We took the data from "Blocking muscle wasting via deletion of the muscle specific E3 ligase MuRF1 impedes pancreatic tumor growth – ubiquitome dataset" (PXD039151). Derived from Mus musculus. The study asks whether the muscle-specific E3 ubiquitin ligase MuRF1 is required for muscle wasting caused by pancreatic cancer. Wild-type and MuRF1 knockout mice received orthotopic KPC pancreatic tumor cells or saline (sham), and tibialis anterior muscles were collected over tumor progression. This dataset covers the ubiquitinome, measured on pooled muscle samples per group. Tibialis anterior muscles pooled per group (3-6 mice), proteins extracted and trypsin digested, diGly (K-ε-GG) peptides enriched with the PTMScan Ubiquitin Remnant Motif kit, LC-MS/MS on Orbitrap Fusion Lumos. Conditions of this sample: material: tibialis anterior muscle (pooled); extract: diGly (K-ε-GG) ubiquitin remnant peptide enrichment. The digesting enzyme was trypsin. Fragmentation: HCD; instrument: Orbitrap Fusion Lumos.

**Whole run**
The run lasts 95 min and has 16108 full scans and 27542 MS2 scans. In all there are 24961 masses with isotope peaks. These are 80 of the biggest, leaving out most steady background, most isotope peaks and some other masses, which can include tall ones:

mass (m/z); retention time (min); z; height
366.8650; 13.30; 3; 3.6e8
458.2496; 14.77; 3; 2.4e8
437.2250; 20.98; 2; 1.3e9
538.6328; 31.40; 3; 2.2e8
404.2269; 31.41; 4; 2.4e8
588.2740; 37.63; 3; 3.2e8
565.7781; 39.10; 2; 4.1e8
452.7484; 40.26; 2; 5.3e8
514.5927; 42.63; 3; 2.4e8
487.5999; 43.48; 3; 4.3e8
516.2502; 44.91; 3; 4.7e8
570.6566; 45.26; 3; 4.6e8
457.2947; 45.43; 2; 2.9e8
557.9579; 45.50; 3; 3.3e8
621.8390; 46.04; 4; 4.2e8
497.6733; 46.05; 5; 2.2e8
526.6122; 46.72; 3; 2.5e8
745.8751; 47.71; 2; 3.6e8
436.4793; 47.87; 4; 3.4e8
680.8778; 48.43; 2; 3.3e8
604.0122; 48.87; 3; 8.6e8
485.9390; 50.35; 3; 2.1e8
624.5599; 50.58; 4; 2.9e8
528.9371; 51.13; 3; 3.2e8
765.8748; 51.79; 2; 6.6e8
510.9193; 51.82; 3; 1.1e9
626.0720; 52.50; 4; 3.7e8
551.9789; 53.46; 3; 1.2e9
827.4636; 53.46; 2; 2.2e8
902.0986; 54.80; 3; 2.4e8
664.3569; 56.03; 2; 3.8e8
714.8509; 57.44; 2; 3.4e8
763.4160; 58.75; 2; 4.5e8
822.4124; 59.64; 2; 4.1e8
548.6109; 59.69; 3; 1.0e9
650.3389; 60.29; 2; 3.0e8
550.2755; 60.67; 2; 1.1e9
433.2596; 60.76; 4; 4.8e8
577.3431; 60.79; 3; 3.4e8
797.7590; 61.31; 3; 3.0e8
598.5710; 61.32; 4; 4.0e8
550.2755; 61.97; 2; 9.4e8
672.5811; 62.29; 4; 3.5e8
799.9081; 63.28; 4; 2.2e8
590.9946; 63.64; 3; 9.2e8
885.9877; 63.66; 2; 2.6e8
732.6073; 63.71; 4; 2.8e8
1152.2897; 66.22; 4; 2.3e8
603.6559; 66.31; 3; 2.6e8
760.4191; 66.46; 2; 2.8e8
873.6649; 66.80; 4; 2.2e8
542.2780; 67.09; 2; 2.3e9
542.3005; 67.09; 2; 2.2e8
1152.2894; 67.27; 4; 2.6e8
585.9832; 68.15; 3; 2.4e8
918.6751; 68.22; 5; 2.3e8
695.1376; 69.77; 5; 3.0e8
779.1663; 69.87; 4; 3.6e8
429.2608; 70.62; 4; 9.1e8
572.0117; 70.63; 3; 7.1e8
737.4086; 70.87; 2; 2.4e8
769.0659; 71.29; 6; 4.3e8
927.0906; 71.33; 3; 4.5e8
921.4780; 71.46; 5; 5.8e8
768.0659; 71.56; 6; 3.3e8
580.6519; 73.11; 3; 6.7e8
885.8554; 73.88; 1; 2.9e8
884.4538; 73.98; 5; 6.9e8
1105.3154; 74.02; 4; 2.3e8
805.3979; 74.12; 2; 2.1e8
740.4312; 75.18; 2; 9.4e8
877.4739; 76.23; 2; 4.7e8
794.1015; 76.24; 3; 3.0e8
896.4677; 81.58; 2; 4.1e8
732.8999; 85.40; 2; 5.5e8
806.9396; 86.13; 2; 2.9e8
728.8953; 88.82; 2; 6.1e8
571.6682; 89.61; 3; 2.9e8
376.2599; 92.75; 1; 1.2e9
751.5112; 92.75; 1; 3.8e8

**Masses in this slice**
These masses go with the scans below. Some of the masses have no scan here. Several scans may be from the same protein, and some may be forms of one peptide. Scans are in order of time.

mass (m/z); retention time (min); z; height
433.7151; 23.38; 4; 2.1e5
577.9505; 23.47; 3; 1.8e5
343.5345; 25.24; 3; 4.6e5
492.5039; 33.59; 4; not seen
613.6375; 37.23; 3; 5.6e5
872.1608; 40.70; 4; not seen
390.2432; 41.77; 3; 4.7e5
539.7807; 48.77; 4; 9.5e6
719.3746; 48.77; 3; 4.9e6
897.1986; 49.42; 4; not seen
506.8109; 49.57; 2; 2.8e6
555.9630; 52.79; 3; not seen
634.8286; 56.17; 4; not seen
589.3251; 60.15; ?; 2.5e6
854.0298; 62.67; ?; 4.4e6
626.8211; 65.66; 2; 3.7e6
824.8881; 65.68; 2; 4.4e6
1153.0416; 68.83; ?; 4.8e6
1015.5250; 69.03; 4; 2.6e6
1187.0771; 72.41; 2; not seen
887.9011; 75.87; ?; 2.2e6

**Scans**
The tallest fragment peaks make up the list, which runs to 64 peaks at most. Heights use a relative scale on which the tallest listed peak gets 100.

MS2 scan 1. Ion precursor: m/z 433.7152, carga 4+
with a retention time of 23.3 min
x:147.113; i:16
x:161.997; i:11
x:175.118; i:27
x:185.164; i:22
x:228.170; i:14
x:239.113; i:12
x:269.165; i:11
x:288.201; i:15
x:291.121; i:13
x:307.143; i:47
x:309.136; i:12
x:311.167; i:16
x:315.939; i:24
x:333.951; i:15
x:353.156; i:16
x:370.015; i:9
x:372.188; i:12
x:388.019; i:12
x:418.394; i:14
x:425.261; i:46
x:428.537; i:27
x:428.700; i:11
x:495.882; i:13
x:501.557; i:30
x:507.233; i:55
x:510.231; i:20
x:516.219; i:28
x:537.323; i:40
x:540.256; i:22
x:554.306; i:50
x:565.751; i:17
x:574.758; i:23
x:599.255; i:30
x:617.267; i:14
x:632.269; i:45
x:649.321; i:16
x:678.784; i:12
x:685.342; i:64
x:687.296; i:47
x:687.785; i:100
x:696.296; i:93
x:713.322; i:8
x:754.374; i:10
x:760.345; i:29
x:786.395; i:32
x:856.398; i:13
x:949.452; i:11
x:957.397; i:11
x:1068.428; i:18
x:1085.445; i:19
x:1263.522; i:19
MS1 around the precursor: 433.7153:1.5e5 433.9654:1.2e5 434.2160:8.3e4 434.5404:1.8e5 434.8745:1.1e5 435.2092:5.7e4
Assignments:
147.11 y1+
185.16 a2+
228.17 internal VK
291.12 y4-H2O++
307.14 y2+
372.19 internal KQD
428.70 y6++
507.23 y11+++
510.23 y7++
540.26 y12+++
565.75 y8-H2O++
574.76 y8++
599.26 y4+
632.27 y9++
687.30 y10-H2O++
687.79 y10-NH3++
696.30 y10++
760.35 y11++
856.40 y6+
1263.52 y9+
ID: IVKQDEYTRYEC[Carbamidomethyl]K
Probability: 99%
From: Titin (Ttn, A2ASS6)
Apparently also in the isolation window: HTNYTMEHIR, 3+, precursor 434.54. Ions: y1+ 175.12, b2+ 239.11, y2+ 288.20, b3+ 353.16, y3+ 425.26, b4+ 516.22, y4+ 554.31, b5+ 617.27, y5+ 685.34, y6+ 786.40, y7+ 949.45

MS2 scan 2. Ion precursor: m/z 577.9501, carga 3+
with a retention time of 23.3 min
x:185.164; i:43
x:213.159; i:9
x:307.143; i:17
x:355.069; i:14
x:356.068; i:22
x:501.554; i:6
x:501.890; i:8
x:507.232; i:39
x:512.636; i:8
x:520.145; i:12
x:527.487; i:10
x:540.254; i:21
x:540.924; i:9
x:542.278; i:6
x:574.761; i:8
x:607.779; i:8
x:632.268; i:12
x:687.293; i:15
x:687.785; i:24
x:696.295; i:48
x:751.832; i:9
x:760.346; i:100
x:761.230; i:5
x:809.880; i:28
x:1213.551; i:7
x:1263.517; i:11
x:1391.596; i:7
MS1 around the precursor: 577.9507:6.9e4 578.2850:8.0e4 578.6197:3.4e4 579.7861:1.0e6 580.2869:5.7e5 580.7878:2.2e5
Same neutral mass as scan 1, at another charge and at about the same time. The peaks in common include scan 1's y2+, y8++, y9+, y9++, y10++, y11++, y11+++ and y12+++.
Assignments:
185.16 a2+
213.16 b2+
307.14 y2+
507.23 y11+++
540.25 y12+++
574.76 y8++
632.27 y9++
687.29 y10-H2O++
687.79 y10-NH3++
696.30 y10++
751.83 y11-NH3++
760.35 y11++
809.88 y12++
1263.52 y9+
1391.60 y10+
ID: IVKQDEYTRYEC[Carbamidomethyl]K
Probability: 99%
From: Titin (Ttn, A2ASS6)

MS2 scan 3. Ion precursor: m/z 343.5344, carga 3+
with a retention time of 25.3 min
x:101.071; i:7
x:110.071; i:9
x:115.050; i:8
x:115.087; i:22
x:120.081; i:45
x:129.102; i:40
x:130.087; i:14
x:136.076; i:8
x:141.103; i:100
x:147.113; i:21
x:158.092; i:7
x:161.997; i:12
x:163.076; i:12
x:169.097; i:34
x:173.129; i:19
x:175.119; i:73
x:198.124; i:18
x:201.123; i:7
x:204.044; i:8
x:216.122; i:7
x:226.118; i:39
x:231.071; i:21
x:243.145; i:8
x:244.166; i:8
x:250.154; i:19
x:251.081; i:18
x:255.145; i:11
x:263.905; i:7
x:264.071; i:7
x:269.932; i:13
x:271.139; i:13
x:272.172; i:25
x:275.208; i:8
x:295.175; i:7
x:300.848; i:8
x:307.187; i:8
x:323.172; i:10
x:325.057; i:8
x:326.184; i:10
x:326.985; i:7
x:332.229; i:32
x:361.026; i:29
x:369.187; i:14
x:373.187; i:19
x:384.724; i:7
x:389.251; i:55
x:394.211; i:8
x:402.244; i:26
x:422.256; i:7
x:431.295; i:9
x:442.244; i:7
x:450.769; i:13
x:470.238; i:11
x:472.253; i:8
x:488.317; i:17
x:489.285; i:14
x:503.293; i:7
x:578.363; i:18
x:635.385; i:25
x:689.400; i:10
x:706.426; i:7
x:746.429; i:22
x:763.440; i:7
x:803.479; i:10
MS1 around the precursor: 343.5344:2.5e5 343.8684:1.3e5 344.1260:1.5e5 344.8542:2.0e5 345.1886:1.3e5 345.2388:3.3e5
Assignments:
101.07 imm. Q
120.08 imm. F
129.10 y1-H2O+
130.09 y1-NH3+
141.10 a2+
147.11 y1+
169.10 b2+
323.17 internal PPQ
373.19 internal PQF
389.25 y2+
394.21 b4+
470.24 internal PPQF
472.25 internal PQFV
488.32 y3+
489.29 internal FVK[GG]
635.39 y4+
746.43 y5-NH3+
763.44 y5+
ID: APPQFVK[GG]K
Probability: 99%
From: Titin (Ttn, A2ASS6)

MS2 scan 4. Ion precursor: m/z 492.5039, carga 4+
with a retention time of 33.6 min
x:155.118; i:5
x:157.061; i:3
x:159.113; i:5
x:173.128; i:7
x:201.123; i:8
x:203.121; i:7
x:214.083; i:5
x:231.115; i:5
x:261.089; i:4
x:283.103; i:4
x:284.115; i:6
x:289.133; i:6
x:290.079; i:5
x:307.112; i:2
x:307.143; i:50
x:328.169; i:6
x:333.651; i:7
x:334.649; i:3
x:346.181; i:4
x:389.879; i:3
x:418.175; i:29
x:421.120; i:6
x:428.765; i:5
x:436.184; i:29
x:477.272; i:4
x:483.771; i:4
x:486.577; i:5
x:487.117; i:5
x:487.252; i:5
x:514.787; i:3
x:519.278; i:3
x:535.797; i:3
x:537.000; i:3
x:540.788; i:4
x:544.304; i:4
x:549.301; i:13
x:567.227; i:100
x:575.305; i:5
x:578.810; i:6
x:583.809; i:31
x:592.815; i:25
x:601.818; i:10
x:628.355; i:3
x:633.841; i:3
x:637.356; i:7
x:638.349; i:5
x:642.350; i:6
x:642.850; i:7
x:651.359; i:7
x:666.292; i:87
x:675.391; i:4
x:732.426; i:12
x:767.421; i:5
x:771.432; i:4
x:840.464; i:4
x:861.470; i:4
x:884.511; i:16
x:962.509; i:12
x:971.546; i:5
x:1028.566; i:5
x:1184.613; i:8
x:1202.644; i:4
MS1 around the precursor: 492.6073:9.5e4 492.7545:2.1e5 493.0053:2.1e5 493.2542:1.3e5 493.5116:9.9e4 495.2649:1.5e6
Assignments:
173.13 internal LS-CO
201.12 internal LS
203.12 internal VM-CO
231.12 internal VM
261.09 internal ME
284.12 y4++
289.13 y2-H2O+
290.08 internal EC[Carbamidomethyl]
307.14 y2+
333.65 y5++
418.18 y3-H2O+
421.12 internal MEC[Carbamidomethyl]
436.18 y3+
477.27 b9-H2O++
514.79 b10++
549.30 b11-H2O++
567.23 y4+
592.82 b12-H2O++
601.82 b12++
642.35 b13-H2O++
642.85 b13-H2O++ isotope
651.36 b13++
666.29 y5+
771.43 b7+
884.51 b8+
971.55 b9+
1028.57 b10+
1184.61 b12-H2O+
1202.64 b12+
ID: KLKETNGLSGSSVVMEC[Carbamidomethyl]K
Probability: 99%
From: Titin (Ttn, A2ASS6)

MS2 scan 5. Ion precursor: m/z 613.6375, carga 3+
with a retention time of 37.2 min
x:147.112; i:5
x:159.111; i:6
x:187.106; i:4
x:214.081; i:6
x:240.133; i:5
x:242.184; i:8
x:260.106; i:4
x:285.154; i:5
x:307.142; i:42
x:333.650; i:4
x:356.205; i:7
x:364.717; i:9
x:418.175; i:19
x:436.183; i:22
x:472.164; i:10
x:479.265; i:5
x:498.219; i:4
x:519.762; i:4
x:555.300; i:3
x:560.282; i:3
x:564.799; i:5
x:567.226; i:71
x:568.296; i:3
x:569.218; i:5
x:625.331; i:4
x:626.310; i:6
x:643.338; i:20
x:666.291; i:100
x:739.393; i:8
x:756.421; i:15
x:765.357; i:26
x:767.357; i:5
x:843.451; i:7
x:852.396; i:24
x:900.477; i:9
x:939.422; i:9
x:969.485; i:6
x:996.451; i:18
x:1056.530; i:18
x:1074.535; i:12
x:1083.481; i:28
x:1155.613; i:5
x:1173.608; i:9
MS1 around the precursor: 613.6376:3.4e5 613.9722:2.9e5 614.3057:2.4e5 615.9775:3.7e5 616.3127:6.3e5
Relative to scan 4, this peptide measures about 128.10 Da lighter. Shared peaks include scan 4's y2+, y3+, y4+, y5+ and y5++. Shifted by that mass: scan 4's b7+ to 643.34 (b6+ here), b8+ to 756.42 (b7+ here), b9+ to 843.45 (b8+ here), b10+ to 900.48 (b9+ here), b12+ to 1074.54 (b11+ here).
Assignments:
147.11 y1+
159.11 internal SV-CO
187.11 internal SV
242.18 b2+
285.15 internal NGL
307.14 y2+
333.65 y5++
418.18 y3-H2O+
436.18 y3+
567.23 y4+
568.30 b5-H2O+
625.33 b6-H2O+
626.31 b6-NH3+
643.34 b6+
666.29 y5+
739.39 b7-NH3+
756.42 b7+
765.36 y6+
843.45 b8+
852.40 y7+
900.48 b9+
939.42 y8+
969.49 b10-H2O+
996.45 y9+
1056.53 b11-H2O+
1074.54 b11+
1083.48 y10+
1155.61 b12-H2O+
1173.61 b12+
ID: LKETNGLSGSSVVMEC[Carbamidomethyl]K
Probability: 99%
From: Titin (Ttn, A2ASS6)

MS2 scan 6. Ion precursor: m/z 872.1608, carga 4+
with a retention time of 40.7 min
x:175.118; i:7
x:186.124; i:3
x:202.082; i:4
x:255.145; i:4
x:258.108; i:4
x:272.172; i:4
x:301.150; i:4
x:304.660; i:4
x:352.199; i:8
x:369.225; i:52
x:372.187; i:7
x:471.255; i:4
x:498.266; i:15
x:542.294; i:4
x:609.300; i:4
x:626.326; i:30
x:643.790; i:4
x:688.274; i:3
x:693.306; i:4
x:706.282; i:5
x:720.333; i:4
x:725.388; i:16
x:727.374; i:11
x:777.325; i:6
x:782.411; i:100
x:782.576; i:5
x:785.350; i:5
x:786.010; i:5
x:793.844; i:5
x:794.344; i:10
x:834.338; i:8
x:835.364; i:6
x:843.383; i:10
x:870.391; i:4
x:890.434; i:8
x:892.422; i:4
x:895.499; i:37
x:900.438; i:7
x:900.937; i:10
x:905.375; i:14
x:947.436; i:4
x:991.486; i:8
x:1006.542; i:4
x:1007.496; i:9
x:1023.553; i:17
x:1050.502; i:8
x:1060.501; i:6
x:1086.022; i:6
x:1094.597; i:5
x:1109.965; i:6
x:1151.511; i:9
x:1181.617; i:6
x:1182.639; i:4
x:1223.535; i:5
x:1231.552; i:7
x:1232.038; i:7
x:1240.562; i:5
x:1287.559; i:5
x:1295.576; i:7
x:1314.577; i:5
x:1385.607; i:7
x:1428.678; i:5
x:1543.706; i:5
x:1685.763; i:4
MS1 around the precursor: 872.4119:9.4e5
Assignments:
175.12 y1+
186.12 internal KG
202.08 internal SN
255.15 y2-NH3+
258.11 internal QE
272.17 y2+
301.15 internal KGD
304.66 y5-H2O++
352.20 y3-NH3+
369.23 y3+
372.19 internal AKGD
471.26 b5+
498.27 y4+
542.29 b6+
609.30 y5-NH3+
626.33 y5+
693.31 b13++
725.39 y6+
727.37 b8+
782.41 y7+
785.35 b15-NH3++
793.84 b15++
794.34 b15++ isotope
843.38 b16++
870.39 b17-NH3++
890.43 b9+
895.50 y8+
900.44 y17++
900.94 y17++ isotope
991.49 b10+
1006.54 y9-NH3+
1023.55 y9+
1050.50 y20++
1086.02 y21++
1094.60 y10+
1151.51 b11+
1181.62 y11+
1231.55 b24++
1295.58 b25++
1314.58 b12+
1385.61 b13+
1428.68 y13+
1543.71 y14+
1685.76 b16+
ID: VAKGDAGQYTC[Carbamidomethyl]YASNVAGKDSC[Carbamidomethyl]SAQLGVQEPPR isolated at M+1
Probability: 99%
From: Titin (Ttn, A2ASS6)

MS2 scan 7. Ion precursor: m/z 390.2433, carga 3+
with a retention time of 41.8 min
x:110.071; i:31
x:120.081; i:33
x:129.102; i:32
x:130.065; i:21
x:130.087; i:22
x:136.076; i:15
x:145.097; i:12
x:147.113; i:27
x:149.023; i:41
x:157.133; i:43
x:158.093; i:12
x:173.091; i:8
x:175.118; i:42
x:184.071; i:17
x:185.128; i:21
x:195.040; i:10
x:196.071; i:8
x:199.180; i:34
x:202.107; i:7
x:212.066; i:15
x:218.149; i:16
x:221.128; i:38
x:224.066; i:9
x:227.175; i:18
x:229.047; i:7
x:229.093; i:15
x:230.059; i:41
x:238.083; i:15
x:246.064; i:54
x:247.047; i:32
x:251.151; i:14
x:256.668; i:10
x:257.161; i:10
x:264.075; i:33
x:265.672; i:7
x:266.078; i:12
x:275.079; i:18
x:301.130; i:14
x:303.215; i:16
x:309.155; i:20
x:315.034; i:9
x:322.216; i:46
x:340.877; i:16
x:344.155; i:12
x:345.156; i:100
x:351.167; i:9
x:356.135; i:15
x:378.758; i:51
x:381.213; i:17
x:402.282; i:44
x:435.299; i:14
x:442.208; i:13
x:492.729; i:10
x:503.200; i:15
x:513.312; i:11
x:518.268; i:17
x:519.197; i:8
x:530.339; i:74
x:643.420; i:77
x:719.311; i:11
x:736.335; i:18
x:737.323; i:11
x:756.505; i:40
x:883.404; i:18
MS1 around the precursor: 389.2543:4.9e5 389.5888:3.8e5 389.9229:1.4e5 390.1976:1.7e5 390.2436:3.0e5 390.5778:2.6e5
Assignments:
158.09 y1-NH3+
175.12 y1+
212.07 b2-NH3+
229.09 b2+
257.16 y4-NH3++
265.67 y4++
303.22 y2+
322.22 y5++
378.76 y6++
402.28 y3+
435.30 y7++
513.31 y4-NH3+
530.34 y4+
643.42 y5+
756.51 y6+
ID: NNALLLQVKR
Probability: 99%
From: Titin (Ttn, A2ASS6)

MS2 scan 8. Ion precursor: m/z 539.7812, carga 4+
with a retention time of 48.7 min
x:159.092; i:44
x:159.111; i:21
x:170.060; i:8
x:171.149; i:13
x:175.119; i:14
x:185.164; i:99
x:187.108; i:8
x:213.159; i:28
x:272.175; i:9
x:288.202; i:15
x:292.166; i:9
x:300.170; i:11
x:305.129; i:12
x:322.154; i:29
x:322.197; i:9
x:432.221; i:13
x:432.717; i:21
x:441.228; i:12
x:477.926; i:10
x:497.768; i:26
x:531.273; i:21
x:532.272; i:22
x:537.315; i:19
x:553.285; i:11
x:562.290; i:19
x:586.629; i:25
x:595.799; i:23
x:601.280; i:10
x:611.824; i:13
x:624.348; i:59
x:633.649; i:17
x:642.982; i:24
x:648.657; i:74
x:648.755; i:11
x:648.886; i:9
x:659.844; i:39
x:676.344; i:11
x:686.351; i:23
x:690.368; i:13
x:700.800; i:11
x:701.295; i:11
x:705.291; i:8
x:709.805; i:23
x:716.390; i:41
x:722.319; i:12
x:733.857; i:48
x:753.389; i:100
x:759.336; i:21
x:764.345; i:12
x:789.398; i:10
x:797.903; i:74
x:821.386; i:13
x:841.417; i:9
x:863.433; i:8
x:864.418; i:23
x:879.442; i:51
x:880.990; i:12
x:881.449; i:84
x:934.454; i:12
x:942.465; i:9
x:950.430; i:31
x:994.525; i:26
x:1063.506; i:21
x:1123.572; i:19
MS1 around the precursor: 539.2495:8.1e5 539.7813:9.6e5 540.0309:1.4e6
Assignments:
159.09 imm. W
175.12 y1+
185.16 a2+
213.16 b2+
272.18 internal LW-CO
292.17 internal YK
300.17 internal LW
432.22 y7-H2O++
432.72 y7-NH3++
441.23 y7++
497.77 y8++
532.27 y13+++
537.32 y4+
553.29 y9-H2O++
562.29 y9++
586.63 y14+++
611.82 y10++
624.35 y5+
648.66 y15+++
676.34 y11++
686.35 y16+++
733.86 y12++
753.39 y6+
789.40 y13-NH3++
797.90 y13++
863.43 y7-H2O+
864.42 y7-NH3+
879.44 y14++
881.45 y7+
934.45 b7+
994.53 y8+
1123.57 y9+
ID: VLWYKDEVEIQESSKFR
Probability: 99%
From: Titin (Ttn, A2ASS6)

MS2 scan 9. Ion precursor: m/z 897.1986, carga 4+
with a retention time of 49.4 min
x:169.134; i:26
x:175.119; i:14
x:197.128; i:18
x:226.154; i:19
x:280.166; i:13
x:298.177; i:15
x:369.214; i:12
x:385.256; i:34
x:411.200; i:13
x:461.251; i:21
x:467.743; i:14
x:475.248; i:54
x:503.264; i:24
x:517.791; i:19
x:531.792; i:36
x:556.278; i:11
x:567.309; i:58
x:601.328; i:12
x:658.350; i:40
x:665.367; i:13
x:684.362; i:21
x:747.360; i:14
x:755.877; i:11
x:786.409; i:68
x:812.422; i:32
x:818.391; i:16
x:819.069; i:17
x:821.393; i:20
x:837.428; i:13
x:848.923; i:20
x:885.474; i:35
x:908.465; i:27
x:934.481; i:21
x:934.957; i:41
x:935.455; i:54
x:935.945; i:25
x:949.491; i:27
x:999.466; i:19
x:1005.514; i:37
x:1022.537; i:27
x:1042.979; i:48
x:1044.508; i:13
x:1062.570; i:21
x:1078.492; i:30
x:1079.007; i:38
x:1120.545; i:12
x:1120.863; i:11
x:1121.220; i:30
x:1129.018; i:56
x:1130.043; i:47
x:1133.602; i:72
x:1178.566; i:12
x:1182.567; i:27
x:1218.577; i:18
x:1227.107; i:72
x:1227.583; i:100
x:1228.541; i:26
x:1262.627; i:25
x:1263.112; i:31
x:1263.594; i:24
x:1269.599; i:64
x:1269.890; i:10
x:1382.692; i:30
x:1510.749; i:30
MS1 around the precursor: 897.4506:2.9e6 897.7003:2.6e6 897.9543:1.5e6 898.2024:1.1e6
Assignments:
169.13 internal PV-CO
175.12 y1+
197.13 internal PV
226.15 b2+
280.17 internal PVT-H2O
298.18 internal PVT
369.21 internal APVT
385.26 y3+
475.25 b8++
503.26 y9-NH3++
531.79 b9++
556.28 internal PPVFD
567.31 b10++
601.33 y5+
658.35 y6+
665.37 b12++
684.36 b6+
747.36 y13-NH3++
755.88 y13++
786.41 y7+
812.42 b7+
818.39 y23+++
848.92 y15++
885.47 y8+
934.96 y17++
935.46 y17++ isotope
949.49 b8+
999.47 y18++
1005.51 y9-NH3+
1022.54 y9+
1042.98 y19++
1062.57 b9+
1078.49 y20++
1120.86 y31+++
1129.02 y21++
1133.60 b10+
1178.57 y22++
1182.57 y10+
1218.58 y23-NH3++
1227.11 y23++
1262.63 y24++
1269.60 y11+
1382.69 y12+
1510.75 y13+
ID: KPPVFDQHLAPVTASEGDSVQLSC[Carbamidomethyl]HVQGSEPIR
Probability: 99%
From: Titin (Ttn, A2ASS6)

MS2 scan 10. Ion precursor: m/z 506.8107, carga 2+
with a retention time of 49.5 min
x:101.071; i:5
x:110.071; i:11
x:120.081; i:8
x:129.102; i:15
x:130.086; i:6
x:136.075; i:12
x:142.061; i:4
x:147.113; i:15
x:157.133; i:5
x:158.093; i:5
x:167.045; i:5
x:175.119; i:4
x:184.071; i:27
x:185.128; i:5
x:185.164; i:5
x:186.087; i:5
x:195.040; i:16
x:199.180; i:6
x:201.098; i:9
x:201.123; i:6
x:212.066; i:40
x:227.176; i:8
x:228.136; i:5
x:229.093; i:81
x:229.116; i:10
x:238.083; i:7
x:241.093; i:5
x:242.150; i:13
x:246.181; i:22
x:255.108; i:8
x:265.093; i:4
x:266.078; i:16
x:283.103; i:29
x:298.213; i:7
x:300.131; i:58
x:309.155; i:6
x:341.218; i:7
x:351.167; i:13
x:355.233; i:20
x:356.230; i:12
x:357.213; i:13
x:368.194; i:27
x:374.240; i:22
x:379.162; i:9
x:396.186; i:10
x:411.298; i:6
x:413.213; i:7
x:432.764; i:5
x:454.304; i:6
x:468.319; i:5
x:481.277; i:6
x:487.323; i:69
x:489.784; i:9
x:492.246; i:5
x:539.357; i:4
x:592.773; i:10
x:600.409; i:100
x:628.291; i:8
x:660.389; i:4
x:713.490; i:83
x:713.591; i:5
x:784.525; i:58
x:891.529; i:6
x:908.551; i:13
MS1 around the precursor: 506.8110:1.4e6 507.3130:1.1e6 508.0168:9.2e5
Against scan 7, this peptide measures about 156.10 Da lighter. Recurring here: that scan's b2+. Shifted by that mass: scan 7's y2+ to 147.11 (y1+ here), y3+ to 246.18 (y2+ here), y4+ to 374.24 (y3+ here), y5+ to 487.32 (y4+ here), y6+ to 600.41 (y5+ here).
Assignments:
101.07 imm. Q
129.10 y1-H2O+
130.09 y1-NH3+
147.11 y1+
157.13 internal AL-CO
158.09 internal NA-CO
185.13 internal AL
186.09 internal NA
199.18 internal LL-CO
201.10 a2+
212.07 b2-NH3+
227.18 internal LL
228.14 internal QV
229.09 b2+
242.15 internal LQ
246.18 y2+
283.10 b3-NH3+
298.21 internal ALL
300.13 b3+
341.22 internal LQV
355.23 internal LLQ
356.23 y3-H2O+
357.21 y3-NH3+
374.24 y3+
396.19 b4-NH3+
411.30 internal ALLL
413.21 b4+
454.30 internal LLQV
468.32 internal LLLQ
487.32 y4+
600.41 y5+
713.49 y6+
784.53 y7+
ID: NNALLLQVK
Probability: 99%
From: Titin (Ttn, A2ASS6)

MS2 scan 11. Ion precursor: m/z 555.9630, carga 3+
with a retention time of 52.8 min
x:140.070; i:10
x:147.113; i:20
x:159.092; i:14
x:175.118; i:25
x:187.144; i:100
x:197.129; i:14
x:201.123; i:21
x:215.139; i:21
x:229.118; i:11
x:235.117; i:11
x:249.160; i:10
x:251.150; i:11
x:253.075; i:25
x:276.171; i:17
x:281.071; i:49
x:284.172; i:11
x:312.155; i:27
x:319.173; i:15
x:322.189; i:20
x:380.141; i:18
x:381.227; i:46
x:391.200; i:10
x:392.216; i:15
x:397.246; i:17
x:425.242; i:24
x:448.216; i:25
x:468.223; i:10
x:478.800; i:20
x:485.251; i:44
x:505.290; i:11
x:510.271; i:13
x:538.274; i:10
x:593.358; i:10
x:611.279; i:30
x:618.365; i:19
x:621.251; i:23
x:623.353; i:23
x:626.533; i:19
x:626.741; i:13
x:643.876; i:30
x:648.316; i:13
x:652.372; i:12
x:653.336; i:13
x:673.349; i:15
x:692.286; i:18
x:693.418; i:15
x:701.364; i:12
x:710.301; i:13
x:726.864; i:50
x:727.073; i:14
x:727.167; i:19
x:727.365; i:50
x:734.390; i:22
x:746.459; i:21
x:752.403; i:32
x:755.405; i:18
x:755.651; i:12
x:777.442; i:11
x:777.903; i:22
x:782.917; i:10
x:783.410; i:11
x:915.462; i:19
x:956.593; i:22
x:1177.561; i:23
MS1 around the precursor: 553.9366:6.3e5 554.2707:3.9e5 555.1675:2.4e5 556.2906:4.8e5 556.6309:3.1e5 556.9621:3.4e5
Assignments:
147.11 y1+
159.09 imm. W
201.12 y2-NH3+
253.08 a2+
281.07 b2+
380.14 b3+
478.80 y8++
593.36 y11++
618.37 y5+
621.25 b6-H2O+
643.88 y12++
692.29 b7-H2O+
693.42 y13++
710.30 b7+
746.46 y6+
956.59 y8+
ID: C[Pyro-carbamidomethyl]HVTGTAPIKITWAK
Probability: 75%
From: Titin (Ttn, A2ASS6), if the peptide is right

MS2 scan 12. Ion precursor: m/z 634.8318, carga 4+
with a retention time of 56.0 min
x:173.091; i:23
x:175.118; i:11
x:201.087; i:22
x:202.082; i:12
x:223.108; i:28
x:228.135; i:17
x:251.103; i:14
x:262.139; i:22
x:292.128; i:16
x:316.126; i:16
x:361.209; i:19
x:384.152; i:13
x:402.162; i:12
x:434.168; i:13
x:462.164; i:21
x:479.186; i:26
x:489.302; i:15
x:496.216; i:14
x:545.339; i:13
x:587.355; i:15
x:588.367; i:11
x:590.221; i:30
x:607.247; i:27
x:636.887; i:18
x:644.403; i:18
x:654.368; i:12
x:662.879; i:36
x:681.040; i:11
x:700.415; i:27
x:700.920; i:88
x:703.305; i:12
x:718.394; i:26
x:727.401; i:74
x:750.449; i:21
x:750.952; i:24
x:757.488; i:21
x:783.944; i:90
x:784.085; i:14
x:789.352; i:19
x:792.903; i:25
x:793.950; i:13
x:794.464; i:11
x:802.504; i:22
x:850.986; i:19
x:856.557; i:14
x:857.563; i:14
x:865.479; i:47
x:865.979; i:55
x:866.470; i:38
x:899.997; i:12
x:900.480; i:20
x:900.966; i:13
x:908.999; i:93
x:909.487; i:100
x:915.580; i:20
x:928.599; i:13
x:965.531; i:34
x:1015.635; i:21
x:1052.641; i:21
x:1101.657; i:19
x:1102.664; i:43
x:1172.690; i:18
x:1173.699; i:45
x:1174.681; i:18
Assignments:
202.08 b3+
223.11 internal SY-CO
251.10 internal SY
262.14 y2+
292.13 internal YQ
316.13 b4+
361.21 y3+
462.16 b5-NH3+
479.19 b5+
489.30 y4+
588.37 y5+
590.22 b6-NH3+
607.25 b6+
654.37 y12-NH3++
662.88 y12++
703.31 b7-NH3+
718.39 y13-H2O++
727.40 y13++
783.94 y14++
789.35 b8-H2O+
802.50 y7+
865.48 y15++
865.98 y15++ isotope
900.00 y16-H2O++
900.48 y16-NH3++
909.00 y16++
915.58 y8+
965.53 y17++
1052.64 y9+
ID: SGGNYQISYLENSAHLTIVKVDK
Probability: 99%
From: Titin (Ttn, A2ASS6)
Apparently also in the isolation window: AENSVGAVASSAVLVIKER, 3+, precursor 634.02. Ions: y1+ 175.12, b2+ 201.09, b4+ 402.16, y4+ 545.34, y5+ 644.40, y6+ 757.49, y7+ 856.56, y10+ 1101.66, y11+ 1172.69

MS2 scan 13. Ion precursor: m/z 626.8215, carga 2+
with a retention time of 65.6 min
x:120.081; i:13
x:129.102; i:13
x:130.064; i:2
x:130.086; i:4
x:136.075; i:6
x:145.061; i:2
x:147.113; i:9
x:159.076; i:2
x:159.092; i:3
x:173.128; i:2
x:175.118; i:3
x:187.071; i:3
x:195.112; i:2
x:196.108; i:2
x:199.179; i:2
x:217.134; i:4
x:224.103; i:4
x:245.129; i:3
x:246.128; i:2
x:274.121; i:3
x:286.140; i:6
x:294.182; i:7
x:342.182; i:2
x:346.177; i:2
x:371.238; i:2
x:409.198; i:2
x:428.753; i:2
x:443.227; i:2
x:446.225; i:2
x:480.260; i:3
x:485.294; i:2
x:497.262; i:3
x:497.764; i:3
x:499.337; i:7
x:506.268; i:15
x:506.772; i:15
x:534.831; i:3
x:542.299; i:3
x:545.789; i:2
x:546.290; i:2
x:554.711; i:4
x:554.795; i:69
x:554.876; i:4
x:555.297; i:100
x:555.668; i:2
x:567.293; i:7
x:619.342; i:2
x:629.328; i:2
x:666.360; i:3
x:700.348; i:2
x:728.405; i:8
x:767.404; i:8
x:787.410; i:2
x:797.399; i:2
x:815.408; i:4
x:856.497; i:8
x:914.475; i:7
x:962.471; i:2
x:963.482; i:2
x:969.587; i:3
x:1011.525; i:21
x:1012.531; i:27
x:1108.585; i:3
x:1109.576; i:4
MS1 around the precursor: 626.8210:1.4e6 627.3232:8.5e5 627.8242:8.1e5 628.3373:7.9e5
Assignments:
120.08 imm. F
129.10 y1-H2O+
130.09 y1-NH3+
145.06 b2+
147.11 y1+
159.09 imm. W
195.11 internal PP
217.13 internal PF-CO
224.10 b3-H2O+
245.13 internal PF
294.18 y2+
342.18 internal PPF
346.18 internal PFT
443.23 internal PPFT
480.26 y3+
497.26 y8-H2O++
497.76 y8-H2O++ isotope
506.27 y8++
506.77 y8++ isotope
542.30 internal PPFTV
545.79 y9-H2O++
554.80 y9++
567.29 y4+
629.33 internal PPFTVS
666.36 y5+
767.40 y6+
914.48 y7+
1011.53 y8+
1108.59 y9+
ID: GSPPFTVSWFK
Probability: 99%
From: Titin (Ttn, A2ASS6)

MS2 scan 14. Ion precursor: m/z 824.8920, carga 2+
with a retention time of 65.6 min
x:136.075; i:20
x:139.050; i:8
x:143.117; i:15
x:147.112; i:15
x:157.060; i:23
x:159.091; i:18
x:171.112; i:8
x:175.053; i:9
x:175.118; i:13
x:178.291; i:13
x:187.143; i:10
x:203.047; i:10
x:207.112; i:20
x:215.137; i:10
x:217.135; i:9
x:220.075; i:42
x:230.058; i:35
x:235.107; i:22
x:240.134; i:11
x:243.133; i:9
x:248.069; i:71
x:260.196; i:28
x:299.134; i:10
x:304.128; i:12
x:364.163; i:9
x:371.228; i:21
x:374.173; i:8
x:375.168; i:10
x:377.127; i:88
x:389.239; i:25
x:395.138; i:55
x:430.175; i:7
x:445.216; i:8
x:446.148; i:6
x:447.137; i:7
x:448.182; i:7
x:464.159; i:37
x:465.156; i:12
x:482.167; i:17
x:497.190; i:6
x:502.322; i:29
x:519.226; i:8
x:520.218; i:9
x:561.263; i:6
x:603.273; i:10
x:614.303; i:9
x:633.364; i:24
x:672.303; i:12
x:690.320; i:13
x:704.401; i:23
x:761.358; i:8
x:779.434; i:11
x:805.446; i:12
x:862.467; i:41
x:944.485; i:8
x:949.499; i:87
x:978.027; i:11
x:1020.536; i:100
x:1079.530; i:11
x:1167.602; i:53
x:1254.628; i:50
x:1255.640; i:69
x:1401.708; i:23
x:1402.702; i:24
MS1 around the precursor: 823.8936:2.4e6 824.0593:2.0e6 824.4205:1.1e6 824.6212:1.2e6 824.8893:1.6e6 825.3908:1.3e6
Assignments:
147.11 y1+
207.11 internal SF-CO
215.14 internal LE-CO
220.08 a2+
230.06 b2-H2O+
235.11 internal SF
243.13 internal LE
248.07 b2+
260.20 y2+
371.23 y3-H2O+
374.17 internal MLE
377.13 b3-H2O+
389.24 y3+
395.14 b3+
464.16 b4-H2O+
482.17 b4+
502.32 y4+
633.36 y5+
704.40 y6+
805.45 y7+
862.47 y8+
949.50 y9+
1020.54 y10+
1167.60 y11+
1254.63 y12+
1255.64 y12+ isotope
1401.71 y13+
1402.70 y13+ isotope
ID: C[Carbamidomethyl]SFSFASGTAMLELK
Probability: 99%
From: Titin (Ttn, A2ASS6)

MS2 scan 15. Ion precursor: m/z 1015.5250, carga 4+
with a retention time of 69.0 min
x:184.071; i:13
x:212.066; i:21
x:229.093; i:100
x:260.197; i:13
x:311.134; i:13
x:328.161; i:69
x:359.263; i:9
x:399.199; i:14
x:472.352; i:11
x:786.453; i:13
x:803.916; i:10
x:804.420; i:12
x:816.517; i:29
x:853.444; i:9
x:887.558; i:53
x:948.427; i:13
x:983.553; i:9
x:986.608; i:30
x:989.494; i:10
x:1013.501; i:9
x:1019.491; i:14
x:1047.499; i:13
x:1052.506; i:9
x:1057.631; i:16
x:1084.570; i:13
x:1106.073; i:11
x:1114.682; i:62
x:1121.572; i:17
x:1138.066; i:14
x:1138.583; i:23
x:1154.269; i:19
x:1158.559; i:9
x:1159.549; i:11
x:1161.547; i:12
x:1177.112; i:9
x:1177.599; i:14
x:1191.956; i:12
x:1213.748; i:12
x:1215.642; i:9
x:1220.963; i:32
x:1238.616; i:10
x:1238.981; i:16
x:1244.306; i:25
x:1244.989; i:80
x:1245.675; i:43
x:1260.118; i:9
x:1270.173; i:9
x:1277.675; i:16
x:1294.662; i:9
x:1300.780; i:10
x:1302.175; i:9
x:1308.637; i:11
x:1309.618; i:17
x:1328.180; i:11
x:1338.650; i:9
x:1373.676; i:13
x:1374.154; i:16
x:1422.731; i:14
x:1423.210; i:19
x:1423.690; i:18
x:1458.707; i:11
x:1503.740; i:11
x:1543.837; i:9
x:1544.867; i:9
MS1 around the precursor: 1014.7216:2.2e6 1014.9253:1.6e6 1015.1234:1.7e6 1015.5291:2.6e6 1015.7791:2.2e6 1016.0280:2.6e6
Assignments:
212.07 b2-NH3+
229.09 b2+
260.20 y2+
311.13 b3-NH3+
328.16 b3+
359.26 y3+
399.20 b4+
472.35 y4+
803.92 b15++
804.42 b15++ isotope
816.52 y8+
853.44 b16++
887.56 y9+
986.61 y10+
1019.49 b19-NH3++
1084.57 y21++
1114.68 y12+
1154.27 y33+++
1158.56 b21++
1177.60 y23++
1191.96 y34+++
1213.75 y13+
1220.96 y35+++
1277.68 y37+++
1300.78 y14+
1328.18 y26++
1423.69 b26++
1503.74 y29++
1544.87 y16+
ID: NNVASLVINKVDHSDVGEYTC[Carbamidomethyl]KAEN[Deamidated]SVGAVASSAVLVIK
Probability: 90%
From: Titin (Ttn, A2ASS6)

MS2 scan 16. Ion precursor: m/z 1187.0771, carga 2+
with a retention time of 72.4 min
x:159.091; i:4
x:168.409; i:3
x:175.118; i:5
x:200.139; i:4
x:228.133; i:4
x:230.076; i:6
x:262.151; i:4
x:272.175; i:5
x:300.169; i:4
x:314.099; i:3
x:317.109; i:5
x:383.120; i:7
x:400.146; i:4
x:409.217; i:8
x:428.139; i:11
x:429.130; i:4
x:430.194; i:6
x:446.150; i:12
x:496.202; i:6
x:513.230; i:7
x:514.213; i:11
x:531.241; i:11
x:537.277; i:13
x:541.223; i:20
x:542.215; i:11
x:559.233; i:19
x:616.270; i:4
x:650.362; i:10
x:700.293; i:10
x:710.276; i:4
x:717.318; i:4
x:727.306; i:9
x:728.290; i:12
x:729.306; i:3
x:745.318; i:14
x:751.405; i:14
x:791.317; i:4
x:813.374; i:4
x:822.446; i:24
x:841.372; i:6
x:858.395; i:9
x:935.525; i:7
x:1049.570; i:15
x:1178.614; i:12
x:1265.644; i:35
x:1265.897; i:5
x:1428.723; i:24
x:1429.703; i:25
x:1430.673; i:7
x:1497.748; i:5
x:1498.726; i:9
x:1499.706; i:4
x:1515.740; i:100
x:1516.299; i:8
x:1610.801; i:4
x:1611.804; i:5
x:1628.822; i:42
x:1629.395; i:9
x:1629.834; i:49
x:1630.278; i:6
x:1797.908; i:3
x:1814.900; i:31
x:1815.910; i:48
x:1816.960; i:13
Assignments:
159.09 imm. W
175.12 y1+
200.14 internal NI-CO
228.13 internal NI
230.08 internal DN
262.15 y2+
272.18 internal IW-CO
300.17 internal IW
314.10 b3-H2O+
317.11 internal SDN
409.22 y3+
428.14 b4-H2O+
430.19 internal SDNI
446.15 b4+
531.24 a5+
537.28 y4+
541.22 b5-H2O+
559.23 b5+
650.36 y5+
717.32 a6+
727.31 b6-H2O+
728.29 b6-NH3+
745.32 b6+
751.41 y6+
822.45 y7+
841.37 b7-NH3+
858.40 b7+
935.53 y8+
1049.57 y9+
1178.61 y10+
1265.64 y11+
1498.73 y13-NH3+
1515.74 y13+
1610.80 y14-H2O+
1611.80 y14-NH3+
1628.82 y14+
1629.83 y14+ isotope
1814.90 y15+
1815.91 y15+ isotope
ID: ESDNIWISYSENIATLQFSR
Probability: 99%
From: Titin (Ttn, A2ASS6)

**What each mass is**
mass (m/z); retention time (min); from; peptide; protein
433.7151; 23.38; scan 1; IVKQDEYTRYEC[Carbamidomethyl]K; Ttn
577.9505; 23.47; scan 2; IVKQDEYTRYEC[Carbamidomethyl]K; Ttn
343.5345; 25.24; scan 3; APPQFVK[GG]K; Ttn
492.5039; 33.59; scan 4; KLKETNGLSGSSVVMEC[Carbamidomethyl]K; Ttn
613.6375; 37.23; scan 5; LKETNGLSGSSVVMEC[Carbamidomethyl]K; Ttn
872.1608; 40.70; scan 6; VAKGDAGQYTC[Carbamidomethyl]YASNVAGKDSC[Carbamidomethyl]SAQLGVQEPPR isolated at M+1; Ttn
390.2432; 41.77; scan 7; NNALLLQVKR; Ttn
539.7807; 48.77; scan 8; VLWYKDEVEIQESSKFR; Ttn
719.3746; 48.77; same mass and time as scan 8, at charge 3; VLWYKDEVEIQESSKFR; Ttn
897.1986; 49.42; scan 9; KPPVFDQHLAPVTASEGDSVQLSC[Carbamidomethyl]HVQGSEPIR; Ttn
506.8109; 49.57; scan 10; NNALLLQVK; Ttn
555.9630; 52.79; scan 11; C[Pyro-carbamidomethyl]HVTGTAPIKITWAK (uncertain); Ttn, if the peptide is right
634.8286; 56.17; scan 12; SGGNYQISYLENSAHLTIVKVDK; Ttn
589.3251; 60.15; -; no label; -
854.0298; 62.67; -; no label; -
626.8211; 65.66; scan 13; GSPPFTVSWFK; Ttn
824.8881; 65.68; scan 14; C[Carbamidomethyl]SFSFASGTAMLELK; Ttn
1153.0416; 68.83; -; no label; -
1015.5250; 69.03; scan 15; NNVASLVINKVDHSDVGEYTC[Carbamidomethyl]KAEN[Deamidated]SVGAVASSAVLVIK; Ttn
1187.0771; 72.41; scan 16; ESDNIWISYSENIATLQFSR; Ttn
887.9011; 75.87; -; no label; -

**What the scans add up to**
- Scans 1, 2, 3, 4, 5, 6, 7, 8, 9, 10, 12, 13, 14, 15 and 16: 14 peptides of Titin (Ttn, A2ASS6). These scans cover residues 7960-7998, 8162-8194, 8204-8216, 8225-8241, 8378-8385, 8423-8442, 8575-8592, 8688-8698, 9083-9105, 9190-9199, 9232-9264 and 9280-9294 of its 35213 residues. Scan 11 may belong here too.